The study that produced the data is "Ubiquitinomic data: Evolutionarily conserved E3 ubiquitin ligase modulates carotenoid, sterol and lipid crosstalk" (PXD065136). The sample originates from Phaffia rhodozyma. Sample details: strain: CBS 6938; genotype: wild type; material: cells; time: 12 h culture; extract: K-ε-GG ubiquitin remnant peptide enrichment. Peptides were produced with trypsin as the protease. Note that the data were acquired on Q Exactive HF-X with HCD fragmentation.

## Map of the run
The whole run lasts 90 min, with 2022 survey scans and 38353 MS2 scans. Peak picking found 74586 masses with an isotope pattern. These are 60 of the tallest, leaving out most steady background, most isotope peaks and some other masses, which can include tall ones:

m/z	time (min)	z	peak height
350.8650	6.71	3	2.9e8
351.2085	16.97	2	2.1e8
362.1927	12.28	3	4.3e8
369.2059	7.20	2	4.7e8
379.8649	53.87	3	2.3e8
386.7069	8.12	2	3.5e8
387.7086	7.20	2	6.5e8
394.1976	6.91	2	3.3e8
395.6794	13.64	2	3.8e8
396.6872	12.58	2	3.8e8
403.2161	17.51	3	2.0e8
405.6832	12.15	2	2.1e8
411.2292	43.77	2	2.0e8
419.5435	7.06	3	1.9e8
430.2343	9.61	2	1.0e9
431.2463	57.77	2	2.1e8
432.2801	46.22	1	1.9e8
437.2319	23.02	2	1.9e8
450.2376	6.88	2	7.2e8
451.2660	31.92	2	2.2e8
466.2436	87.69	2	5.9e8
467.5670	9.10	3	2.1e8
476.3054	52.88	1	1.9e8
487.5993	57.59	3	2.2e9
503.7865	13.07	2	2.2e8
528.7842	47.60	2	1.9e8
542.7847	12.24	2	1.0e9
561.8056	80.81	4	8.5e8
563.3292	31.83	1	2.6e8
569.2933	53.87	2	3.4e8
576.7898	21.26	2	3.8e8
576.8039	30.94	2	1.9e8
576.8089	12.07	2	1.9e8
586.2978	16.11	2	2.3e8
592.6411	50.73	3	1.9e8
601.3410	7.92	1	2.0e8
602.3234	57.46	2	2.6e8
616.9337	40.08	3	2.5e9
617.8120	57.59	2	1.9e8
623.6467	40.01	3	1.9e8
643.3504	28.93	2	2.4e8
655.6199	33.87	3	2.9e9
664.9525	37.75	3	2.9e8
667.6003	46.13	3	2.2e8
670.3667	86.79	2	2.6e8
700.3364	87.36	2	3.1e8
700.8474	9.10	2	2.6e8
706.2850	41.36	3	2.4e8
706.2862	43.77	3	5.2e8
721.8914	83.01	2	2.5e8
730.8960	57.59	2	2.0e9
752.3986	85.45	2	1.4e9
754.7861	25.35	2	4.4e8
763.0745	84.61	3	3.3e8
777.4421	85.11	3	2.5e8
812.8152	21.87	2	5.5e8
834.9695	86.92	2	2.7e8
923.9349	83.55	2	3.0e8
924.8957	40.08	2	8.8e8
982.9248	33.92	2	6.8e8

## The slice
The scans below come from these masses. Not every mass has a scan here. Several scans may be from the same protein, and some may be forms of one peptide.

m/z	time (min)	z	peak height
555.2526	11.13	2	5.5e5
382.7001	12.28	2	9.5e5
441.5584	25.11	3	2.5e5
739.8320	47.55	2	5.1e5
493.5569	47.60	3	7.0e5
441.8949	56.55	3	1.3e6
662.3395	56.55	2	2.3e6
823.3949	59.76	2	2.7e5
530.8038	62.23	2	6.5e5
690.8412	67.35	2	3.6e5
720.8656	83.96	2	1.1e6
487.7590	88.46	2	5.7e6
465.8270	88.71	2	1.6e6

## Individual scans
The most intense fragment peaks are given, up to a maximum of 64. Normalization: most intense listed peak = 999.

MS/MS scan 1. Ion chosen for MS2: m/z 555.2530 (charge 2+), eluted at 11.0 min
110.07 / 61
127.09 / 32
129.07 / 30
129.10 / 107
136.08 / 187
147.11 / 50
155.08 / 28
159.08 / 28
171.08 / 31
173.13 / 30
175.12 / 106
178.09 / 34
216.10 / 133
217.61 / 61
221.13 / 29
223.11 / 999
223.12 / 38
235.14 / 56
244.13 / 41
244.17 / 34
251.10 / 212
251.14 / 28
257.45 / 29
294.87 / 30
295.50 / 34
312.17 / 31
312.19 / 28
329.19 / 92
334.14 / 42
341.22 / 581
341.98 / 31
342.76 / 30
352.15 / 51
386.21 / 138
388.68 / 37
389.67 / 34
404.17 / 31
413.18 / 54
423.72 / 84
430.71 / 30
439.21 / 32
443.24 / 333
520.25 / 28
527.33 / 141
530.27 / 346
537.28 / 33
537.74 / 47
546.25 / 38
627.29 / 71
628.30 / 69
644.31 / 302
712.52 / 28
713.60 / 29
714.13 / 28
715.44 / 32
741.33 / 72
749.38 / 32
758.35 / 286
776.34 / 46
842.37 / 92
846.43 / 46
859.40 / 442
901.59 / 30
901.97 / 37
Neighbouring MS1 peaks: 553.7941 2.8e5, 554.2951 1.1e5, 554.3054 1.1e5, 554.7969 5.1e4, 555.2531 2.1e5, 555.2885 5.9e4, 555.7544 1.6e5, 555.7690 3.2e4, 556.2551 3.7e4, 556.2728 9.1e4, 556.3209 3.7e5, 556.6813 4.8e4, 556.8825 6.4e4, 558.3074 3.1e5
Ion assignments: 175.12 is y1 +R | 329.19 is y3 +PG | 386.21 is y4 +G | 443.24 is y5 +G | 530.27 is y6 +S | 644.31 is y7 +N | 758.35 is y8 +N | 859.40 is y9 +T | 251.10 is b2 +SY | 352.15 is b3 +T | 312.17 is y3-NH3 | 627.29 is y7-NH3 | 741.33 is y8-NH3 | 842.37 is y9-NH3 | 334.14 is b3-H2O | 223.11 is a2 | 546.25 is precursor-H2O++ | 127.09 is int GP-CO | 155.08 is int GP | 216.10 is int TN | 136.08 is imm Y
Proposed peptide: SYTNNSGGPGR
Confidence: 0.99
Lower-ranked matches: none found

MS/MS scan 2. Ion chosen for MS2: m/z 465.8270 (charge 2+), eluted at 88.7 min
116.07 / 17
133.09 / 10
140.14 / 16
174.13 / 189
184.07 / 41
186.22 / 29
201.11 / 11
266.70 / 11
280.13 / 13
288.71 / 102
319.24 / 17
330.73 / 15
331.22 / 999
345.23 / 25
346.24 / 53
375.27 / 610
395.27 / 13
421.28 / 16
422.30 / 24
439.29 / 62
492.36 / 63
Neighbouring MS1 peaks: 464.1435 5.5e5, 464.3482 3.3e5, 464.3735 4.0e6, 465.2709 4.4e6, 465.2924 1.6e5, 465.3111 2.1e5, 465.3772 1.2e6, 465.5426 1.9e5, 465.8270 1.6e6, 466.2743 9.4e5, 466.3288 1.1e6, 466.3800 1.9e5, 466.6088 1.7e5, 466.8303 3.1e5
Ion assignments: -
Proposed peptide: no confident match

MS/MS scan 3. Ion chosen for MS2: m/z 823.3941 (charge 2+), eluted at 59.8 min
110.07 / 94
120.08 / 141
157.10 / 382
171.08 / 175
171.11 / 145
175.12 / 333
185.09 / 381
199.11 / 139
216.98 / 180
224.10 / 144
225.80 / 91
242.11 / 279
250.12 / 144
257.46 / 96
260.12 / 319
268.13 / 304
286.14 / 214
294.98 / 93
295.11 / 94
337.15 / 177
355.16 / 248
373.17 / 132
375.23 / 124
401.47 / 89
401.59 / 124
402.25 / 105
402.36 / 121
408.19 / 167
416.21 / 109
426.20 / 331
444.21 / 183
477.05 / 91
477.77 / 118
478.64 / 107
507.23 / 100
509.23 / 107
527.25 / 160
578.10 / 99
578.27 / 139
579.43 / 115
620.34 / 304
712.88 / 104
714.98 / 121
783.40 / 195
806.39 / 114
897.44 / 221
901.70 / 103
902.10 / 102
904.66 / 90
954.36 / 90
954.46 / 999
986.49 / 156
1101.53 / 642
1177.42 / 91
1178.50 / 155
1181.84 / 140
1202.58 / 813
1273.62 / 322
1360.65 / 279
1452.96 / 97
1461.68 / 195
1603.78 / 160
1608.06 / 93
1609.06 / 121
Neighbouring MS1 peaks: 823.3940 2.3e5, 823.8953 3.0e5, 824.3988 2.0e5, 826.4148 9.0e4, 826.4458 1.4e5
Ion assignments: 175.12 is y1 +R | 375.23 is y3 +SI | 620.34 is y6 +GST | 783.40 is y7 +Y | 897.44 is y8 +N | 954.46 is y9 +G | 1101.53 is y10 +F | 1202.58 is y11 +T | 1273.62 is y12 +A | 1360.65 is y13 +S | 1461.68 is y14 +T | 185.09 is b2 +SP | 286.14 is b3 +T | 373.17 is b4 +S | 444.21 is b5 +A | 268.13 is b3-H2O | 355.16 is b4-H2O | 426.20 is b5-H2O | 527.25 is b6-H2O | 157.10 is a2 | 416.21 is a5 | 171.11 is int PT-CO | 199.11 is int PT | 242.11 is int TSA-H2O | 260.12 is int TSA | 120.08 is imm F
Proposed peptide: SPTSATFGNYGSTSIR
Confidence: 0.99
Lower-ranked matches: none found

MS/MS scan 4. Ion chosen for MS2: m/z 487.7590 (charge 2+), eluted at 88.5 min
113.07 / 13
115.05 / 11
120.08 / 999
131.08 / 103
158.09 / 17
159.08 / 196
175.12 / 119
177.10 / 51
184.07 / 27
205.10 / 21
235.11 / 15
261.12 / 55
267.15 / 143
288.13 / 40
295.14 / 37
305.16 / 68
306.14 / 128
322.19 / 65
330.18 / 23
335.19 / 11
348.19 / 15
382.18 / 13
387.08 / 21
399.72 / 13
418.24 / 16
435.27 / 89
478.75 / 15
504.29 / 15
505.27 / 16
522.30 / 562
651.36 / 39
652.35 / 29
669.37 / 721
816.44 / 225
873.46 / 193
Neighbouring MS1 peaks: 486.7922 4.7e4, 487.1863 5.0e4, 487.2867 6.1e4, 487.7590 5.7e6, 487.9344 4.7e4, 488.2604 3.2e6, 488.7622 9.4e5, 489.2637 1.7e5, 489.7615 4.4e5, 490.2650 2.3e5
Ion assignments: 175.12 is y1 +R | 322.19 is y2 +F | 435.27 is y3 +L | 522.30 is y4 +S | 669.37 is y5 +F | 335.19 is y5++ | 816.44 is y6 +F | 873.46 is y7 +G | 159.08 is b2 +TG | 306.14 is b3 +F | 158.09 is y1-NH3 | 305.16 is y2-NH3 | 418.24 is y3-NH3 | 504.29 is y4-H2O | 505.27 is y4-NH3 | 651.36 is y5-H2O | 652.35 is y5-NH3 | 399.72 is y6-H2O++ | 288.13 is b3-H2O | 131.08 is a2 | 478.75 is precursor-H2O++ | 177.10 is int GF-CO | 205.10 is int GF | 235.11 is int FS | 267.15 is int FF-CO | 295.14 is int FF | 330.18 is int FSL-H2O | 348.19 is int FSL | 382.18 is int FFS | 120.08 is imm F
Proposed peptide: TGFFSLFR
Confidence: 0.99
Lower-ranked matches: none found

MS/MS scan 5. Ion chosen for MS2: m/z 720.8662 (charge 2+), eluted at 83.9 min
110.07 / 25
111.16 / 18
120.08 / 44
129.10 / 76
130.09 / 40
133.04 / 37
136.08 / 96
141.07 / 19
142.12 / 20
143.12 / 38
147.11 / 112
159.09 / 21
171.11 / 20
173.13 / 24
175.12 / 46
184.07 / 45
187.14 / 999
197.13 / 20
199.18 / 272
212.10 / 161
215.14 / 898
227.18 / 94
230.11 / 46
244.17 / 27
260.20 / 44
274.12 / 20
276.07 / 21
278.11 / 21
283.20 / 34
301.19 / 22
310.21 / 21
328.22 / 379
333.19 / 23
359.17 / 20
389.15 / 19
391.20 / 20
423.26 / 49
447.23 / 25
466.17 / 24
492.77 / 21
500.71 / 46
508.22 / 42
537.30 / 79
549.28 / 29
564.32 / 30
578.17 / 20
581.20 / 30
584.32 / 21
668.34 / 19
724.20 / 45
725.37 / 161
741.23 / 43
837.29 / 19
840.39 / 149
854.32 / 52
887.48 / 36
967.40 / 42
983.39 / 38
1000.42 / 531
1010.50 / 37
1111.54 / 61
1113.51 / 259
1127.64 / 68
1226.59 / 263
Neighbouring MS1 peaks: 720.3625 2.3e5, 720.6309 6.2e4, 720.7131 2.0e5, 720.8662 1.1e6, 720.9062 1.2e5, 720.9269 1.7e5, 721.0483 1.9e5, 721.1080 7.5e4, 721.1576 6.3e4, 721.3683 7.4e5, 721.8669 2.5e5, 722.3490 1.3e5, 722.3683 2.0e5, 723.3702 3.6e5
Ion assignments: 147.11 is y1 +K | 260.20 is y2 +I | 423.26 is y3 +Y | 537.30 is y4 +N | 668.34 is y5 +M | 725.37 is y6 +G | 840.39 is y7 +D | 1000.42 is y8 +C[Carbamidomethyl] | 500.71 is y8++ | 1113.51 is y9 +I | 1226.59 is y10 +L | 215.14 is b2 +TI | 328.22 is b3 +L | 129.10 is y1-H2O | 130.09 is y1-NH3 | 983.39 is y8-NH3 | 197.13 is b2-H2O | 310.21 is b3-H2O | 187.14 is a2 | 199.18 is int IL-CO | 227.18 is int IL | 274.12 is int IC[Carbamidomethyl] | 276.07 is int C[Carbamidomethyl]D | 278.11 is int NY | 389.15 is int IC[Carbamidomethyl]D | 391.20 is int NYI | 466.17 is int GMNY | 133.04 is imm C(cam) | 136.08 is imm Y
Proposed peptide: TILIC[Carbamidomethyl]DGMNYIK
Confidence: 0.99
Lower-ranked matches: none found

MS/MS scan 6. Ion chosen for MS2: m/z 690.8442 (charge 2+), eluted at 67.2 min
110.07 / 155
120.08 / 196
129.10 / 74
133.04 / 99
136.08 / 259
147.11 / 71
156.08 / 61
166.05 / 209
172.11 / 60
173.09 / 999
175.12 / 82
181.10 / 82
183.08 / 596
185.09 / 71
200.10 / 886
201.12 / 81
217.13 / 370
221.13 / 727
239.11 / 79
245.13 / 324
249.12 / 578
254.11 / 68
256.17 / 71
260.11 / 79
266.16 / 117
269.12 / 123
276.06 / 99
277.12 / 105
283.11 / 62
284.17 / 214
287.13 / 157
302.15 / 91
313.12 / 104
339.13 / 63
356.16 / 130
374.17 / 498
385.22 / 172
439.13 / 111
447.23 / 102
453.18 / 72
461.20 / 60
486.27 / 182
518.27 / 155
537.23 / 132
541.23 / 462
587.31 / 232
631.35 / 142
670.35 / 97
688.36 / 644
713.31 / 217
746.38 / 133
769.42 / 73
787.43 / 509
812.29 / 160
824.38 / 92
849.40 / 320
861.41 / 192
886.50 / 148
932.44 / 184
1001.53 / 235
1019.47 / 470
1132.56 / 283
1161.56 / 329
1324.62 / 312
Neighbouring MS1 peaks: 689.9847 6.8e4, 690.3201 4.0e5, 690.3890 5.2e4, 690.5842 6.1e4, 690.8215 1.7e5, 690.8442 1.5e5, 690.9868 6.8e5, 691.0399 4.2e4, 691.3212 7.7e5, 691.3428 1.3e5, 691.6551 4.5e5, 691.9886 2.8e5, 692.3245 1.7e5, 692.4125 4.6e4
Ion assignments: 175.12 is y1 +R | 447.23 is y4 +SAN | 518.27 is y5 +A | 631.35 is y6 +I | 746.38 is y7 +D | 861.41 is y8 +D | 932.44 is y9 +A | 1019.47 is y10 +S | 1132.56 is y11 +L | 249.12 is b2 +TF | 221.13 is a2 | 120.08 is imm F
Proposed peptide: TFLSADDIASANR
Confidence: 0.99
Lower-ranked matches: none found
Probably mixed in: AQSSPFEYC[Carbamidomethyl]DVVTTTTHK/3 at m/z 690.99, with 147.11 is y1 | 200.10 is b2 | 284.17 is y2 | 287.13 is b3 | 385.22 is y3 | 486.27 is y4 | 587.31 is y5 | 688.36 is y6 | 787.43 is y7 | 886.50 is y8 | 1001.53 is y9 | 1161.56 is y10 | 1324.62 is y11

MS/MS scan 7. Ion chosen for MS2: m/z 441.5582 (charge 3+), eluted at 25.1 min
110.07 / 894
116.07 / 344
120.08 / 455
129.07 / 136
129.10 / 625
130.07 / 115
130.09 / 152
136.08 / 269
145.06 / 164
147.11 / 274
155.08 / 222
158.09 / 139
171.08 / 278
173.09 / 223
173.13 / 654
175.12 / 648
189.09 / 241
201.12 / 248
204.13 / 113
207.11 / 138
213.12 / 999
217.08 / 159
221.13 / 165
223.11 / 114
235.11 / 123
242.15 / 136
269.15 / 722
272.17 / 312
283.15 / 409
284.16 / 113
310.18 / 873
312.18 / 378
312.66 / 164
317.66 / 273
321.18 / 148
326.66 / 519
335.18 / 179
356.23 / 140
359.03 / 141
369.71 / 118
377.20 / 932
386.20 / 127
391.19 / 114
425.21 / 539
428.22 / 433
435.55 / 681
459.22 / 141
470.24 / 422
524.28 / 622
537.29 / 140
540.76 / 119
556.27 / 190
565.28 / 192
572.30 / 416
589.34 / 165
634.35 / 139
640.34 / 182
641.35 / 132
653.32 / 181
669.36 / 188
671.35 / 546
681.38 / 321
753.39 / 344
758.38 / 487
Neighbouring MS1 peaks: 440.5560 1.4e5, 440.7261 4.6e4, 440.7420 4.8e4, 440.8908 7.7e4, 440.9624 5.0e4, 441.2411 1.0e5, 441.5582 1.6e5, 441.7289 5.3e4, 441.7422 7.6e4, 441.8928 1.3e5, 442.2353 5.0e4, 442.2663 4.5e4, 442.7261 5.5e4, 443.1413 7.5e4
Ion assignments: 175.12 is y1 +R | 425.21 is y3 +SY | 524.28 is y4 +V | 671.35 is y5 +F | 758.38 is y6 +S | 428.22 is b4 | 565.28 is b5 +H | 283.15 is b5++ | 326.66 is b6++ +S | 158.09 is y1-NH3 | 317.66 is b6-H2O++ | 391.19 is b7-H2O++ | 537.29 is a5 | 435.55 is precursor-H2O+++ | 110.07 is imm H | 120.08 is imm F | 136.08 is imm Y
Proposed peptide: RPSSHSFVSYR
Confidence: 0.99
Lower-ranked matches: none found

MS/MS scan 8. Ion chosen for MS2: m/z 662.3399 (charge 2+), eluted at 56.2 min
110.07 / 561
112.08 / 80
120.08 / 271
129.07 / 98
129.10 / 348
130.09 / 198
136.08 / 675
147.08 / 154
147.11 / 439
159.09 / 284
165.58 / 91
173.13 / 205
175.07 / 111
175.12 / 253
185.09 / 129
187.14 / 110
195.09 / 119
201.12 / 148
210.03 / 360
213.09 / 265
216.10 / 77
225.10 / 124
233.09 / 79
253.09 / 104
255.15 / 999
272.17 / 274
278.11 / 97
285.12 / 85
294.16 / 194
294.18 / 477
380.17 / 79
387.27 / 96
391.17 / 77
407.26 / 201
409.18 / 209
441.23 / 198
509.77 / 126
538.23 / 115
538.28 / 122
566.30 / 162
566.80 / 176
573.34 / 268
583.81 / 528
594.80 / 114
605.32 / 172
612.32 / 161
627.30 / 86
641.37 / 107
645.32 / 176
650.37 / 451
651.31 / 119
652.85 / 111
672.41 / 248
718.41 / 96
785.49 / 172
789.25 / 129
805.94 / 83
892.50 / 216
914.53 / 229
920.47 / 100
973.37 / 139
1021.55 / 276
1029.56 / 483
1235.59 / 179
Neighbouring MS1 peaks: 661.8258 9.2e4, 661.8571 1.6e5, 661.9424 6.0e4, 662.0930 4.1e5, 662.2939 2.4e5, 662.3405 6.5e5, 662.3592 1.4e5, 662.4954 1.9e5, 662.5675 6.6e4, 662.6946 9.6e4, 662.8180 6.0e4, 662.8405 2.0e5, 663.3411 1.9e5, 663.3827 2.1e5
Ion assignments: 147.11 is y1 +K | 294.18 is y2 +F | 407.26 is y3 +L | 650.37 is y5 +GW | 892.50 is y6 +K[GG] | 1021.55 is y7 +E | 175.07 is b2 +SS | 129.10 is y1-H2O | 130.09 is y1-NH3 | 566.30 is y8-H2O++ | 566.80 is y8-NH3++ | 285.12 is b3-H2O | 147.08 is a2 | 120.08 is imm F | 159.09 is imm W
Proposed peptide: SSQEK[GG]GWLFK
Confidence: 0.99
Lower-ranked matches: none found

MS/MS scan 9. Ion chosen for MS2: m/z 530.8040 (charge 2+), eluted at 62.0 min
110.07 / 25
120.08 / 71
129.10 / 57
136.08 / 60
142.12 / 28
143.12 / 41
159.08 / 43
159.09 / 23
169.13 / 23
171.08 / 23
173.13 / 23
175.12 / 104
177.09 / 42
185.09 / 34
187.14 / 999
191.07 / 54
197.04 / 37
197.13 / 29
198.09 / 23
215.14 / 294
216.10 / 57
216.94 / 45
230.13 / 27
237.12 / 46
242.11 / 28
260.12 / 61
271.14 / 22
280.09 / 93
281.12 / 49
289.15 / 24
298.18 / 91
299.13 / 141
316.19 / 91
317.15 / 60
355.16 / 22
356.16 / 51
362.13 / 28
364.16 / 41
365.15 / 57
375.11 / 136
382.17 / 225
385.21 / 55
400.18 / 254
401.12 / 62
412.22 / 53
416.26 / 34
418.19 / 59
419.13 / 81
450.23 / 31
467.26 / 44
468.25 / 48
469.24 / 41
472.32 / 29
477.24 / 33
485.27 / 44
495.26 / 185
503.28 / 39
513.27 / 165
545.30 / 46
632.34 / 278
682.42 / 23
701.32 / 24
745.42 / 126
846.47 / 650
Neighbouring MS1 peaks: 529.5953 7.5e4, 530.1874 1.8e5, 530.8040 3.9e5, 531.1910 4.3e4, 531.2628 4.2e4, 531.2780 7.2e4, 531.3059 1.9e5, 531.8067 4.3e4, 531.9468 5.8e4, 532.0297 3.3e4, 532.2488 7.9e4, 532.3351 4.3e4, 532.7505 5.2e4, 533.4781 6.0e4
Ion assignments: 175.12 is y1 +R | 416.26 is y3 +LQ | 545.30 is y4 +E | 632.34 is y5 +S | 745.42 is y6 +L | 846.47 is y7 +T | 215.14 is b2 +TI | 316.19 is b3 +T | 197.13 is b2-H2O | 298.18 is b3-H2O | 187.14 is a2
Proposed peptide: TITLSELQR
Confidence: 0.99
Lower-ranked matches: none found

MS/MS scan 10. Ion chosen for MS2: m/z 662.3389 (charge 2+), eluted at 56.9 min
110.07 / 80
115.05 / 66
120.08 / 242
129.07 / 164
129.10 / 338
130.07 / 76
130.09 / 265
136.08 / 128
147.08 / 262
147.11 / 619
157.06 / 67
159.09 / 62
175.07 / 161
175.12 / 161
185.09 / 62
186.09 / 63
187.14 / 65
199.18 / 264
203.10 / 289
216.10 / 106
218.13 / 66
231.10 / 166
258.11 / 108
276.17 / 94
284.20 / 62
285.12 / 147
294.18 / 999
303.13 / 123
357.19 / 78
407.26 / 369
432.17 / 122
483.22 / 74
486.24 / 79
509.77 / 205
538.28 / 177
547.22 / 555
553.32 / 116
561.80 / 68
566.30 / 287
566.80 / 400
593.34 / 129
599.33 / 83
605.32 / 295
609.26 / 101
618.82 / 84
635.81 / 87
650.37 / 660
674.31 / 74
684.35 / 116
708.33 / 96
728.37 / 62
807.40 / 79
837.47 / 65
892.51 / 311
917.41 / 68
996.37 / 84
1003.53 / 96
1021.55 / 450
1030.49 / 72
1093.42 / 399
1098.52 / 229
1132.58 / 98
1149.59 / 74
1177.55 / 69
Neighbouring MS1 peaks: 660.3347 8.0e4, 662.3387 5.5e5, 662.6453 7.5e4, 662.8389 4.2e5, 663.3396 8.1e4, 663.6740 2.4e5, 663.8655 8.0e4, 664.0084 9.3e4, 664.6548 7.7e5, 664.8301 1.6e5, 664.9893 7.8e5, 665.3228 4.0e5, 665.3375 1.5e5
Same precursor as scan 8. Shared peaks include that scan's b2, y1, y2, y3, y5, y6 and y7.
Ion assignments: 147.11 is y1 +K | 294.18 is y2 +F | 407.26 is y3 +L | 593.34 is y4 +W | 650.37 is y5 +G | 892.51 is y6 +K[GG] | 1021.55 is y7 +E | 1149.59 is y8 +Q | 618.82 is y9++ +S | 175.07 is b2 +SS | 303.13 is b3 +Q | 432.17 is b4 +E | 674.31 is b5 +K[GG] | 917.41 is b7 +GW | 1030.49 is b8 +L | 1177.55 is b9 +F | 129.10 is y1-H2O | 130.09 is y1-NH3 | 276.17 is y2-H2O | 1003.53 is y7-H2O | 1132.58 is y8-NH3 | 566.30 is y8-H2O++ | 566.80 is y8-NH3++ | 157.06 is b2-H2O | 285.12 is b3-H2O | 147.08 is a2 | 216.10 is int SQ | 258.11 is int QE | 357.19 is int GWL | 486.24 is int K[GG]GW | 599.33 is int K[GG]GWL | 120.08 is imm F | 159.09 is imm W
Proposed peptide: SSQEK[GG]GWLFK
Confidence: 0.99
Lower-ranked matches: none found

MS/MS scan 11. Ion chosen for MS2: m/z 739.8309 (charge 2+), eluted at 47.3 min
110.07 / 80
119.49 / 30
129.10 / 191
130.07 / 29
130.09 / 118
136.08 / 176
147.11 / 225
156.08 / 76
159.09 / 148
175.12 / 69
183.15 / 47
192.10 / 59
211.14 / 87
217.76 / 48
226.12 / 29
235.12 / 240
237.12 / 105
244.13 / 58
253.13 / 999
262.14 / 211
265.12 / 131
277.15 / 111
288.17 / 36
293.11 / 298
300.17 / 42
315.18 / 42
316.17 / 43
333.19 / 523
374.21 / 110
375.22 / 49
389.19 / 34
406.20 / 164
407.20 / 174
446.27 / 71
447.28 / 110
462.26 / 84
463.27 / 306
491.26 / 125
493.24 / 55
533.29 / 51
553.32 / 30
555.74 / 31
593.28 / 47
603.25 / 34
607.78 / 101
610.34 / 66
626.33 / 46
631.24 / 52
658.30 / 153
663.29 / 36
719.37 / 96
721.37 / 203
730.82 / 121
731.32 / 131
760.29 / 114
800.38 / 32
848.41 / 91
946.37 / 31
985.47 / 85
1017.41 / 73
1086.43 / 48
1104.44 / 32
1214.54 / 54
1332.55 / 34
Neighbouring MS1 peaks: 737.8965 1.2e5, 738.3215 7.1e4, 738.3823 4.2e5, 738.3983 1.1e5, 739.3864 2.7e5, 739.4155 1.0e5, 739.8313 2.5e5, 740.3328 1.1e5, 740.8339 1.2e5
Ion assignments: 147.11 is y1 +K | 262.14 is y2 +D | 375.22 is y3 +L | 462.26 is y4 +S | 533.29 is y5 +A | 719.37 is y6 +W | 848.41 is y7 +E | 985.47 is y8 +H | 493.24 is y8++ | 1214.54 is y10 +ND | 607.78 is y10++ | 658.30 is y11++ +T | 265.12 is b2 +YT | 631.24 is b5 +NDH | 760.29 is b6 +E | 946.37 is b7 +W | 1017.41 is b8 +A | 1104.44 is b9 +S | 1332.55 is b11 +LD | 129.10 is y1-H2O | 130.09 is y1-NH3 | 244.13 is y2-H2O | 1086.43 is b9-H2O | 237.12 is a2 | 603.25 is a5 | 730.82 is precursor-H2O++ | 731.32 is precursor-NH3++ | 110.07 is imm H | 136.08 is imm Y | 159.09 is imm W
Proposed peptide: YTNDHEWASLDK
Confidence: 0.99
Lower-ranked matches: none found

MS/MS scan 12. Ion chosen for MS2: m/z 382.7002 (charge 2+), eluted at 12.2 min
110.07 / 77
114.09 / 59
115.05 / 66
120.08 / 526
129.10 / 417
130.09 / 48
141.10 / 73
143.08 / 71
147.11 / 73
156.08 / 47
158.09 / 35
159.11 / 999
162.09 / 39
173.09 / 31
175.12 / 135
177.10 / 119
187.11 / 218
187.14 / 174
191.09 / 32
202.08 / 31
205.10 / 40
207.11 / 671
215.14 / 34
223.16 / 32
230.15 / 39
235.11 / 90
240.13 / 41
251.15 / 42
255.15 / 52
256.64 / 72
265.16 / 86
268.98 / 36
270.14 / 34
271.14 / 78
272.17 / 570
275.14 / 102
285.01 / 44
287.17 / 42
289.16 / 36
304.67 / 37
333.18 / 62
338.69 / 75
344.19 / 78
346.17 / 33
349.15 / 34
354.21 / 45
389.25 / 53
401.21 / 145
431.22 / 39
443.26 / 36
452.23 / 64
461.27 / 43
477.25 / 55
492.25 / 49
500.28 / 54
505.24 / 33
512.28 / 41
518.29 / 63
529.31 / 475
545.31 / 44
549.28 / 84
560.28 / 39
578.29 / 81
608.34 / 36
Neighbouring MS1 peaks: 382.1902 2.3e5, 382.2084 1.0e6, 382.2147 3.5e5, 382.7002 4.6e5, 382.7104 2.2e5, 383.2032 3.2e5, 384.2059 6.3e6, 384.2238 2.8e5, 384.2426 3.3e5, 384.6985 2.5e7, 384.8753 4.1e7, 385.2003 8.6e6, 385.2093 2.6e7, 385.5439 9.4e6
Ion assignments: -
Proposed peptide: none found

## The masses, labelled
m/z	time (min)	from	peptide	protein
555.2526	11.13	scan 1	SYTNNSGGPGR	Tuberin-Rap/ran-GTPase-activating protein (A0A0F7SYF7)
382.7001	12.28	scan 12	not assigned	-
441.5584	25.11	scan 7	RPSSHSFVSYR	Uncharacterized membrane protein, predicted efflux pump (A0A0F7SND8)
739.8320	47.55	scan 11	YTNDHEWASLDK	Glycine cleavage system H protein (A0A0F7SWC3)
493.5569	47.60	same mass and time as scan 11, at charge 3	YTNDHEWASLDK	Glycine cleavage system H protein (A0A0F7SWC3)
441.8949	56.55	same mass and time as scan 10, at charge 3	SSQEK[GG]GWLFK	Glycine cleavage system H protein (A0A0F7SWC3)
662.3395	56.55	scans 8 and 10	SSQEK[GG]GWLFK	Glycine cleavage system H protein (A0A0F7SWC3)
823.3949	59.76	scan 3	SPTSATFGNYGSTSIR	Uncharacterized membrane protein, predicted efflux pump (A0A0F7SND8)
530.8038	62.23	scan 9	TITLSELQR	RNA polymerase II elongator associated protein (A0A0F7SIY3)
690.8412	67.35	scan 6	TFLSADDIASANR	Tuberin-Rap/ran-GTPase-activating protein (A0A0F7SYF7)
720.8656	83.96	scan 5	TILIC[Carbamidomethyl]DGMNYIK	RNA polymerase II elongator associated protein (A0A0F7SIY3)
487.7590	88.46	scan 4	TGFFSLFR	Tuberin-Rap/ran-GTPase-activating protein (A0A0F7SYF7)
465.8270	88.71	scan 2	not assigned	-

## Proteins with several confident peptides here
- Scans 1, 4 and 6: 3 peptides of Tuberin-Rap/ran-GTPase-activating protein (A0A0F7SYF7, Phaffia rhodozyma). These scans cover residues 84-91, 164-176 and 660-670 of its 2288 residues.
- Scans 3 and 7: 2 peptides of Uncharacterized membrane protein, predicted efflux pump (A0A0F7SND8, Phaffia rhodozyma). These scans cover residues 43-53 and 84-99 of its 673 residues.
- Scans 5 and 9: 2 peptides of RNA polymerase II elongator associated protein (A0A0F7SIY3, Phaffia rhodozyma). These scans cover residues 6-17 and 171-179 of its 230 residues.
- Scans 8, 10 and 11: 2 peptides of Glycine cleavage system H protein (A0A0F7SWC3, Phaffia rhodozyma). These scans cover residues 38-49 and 124-133 of its 156 residues.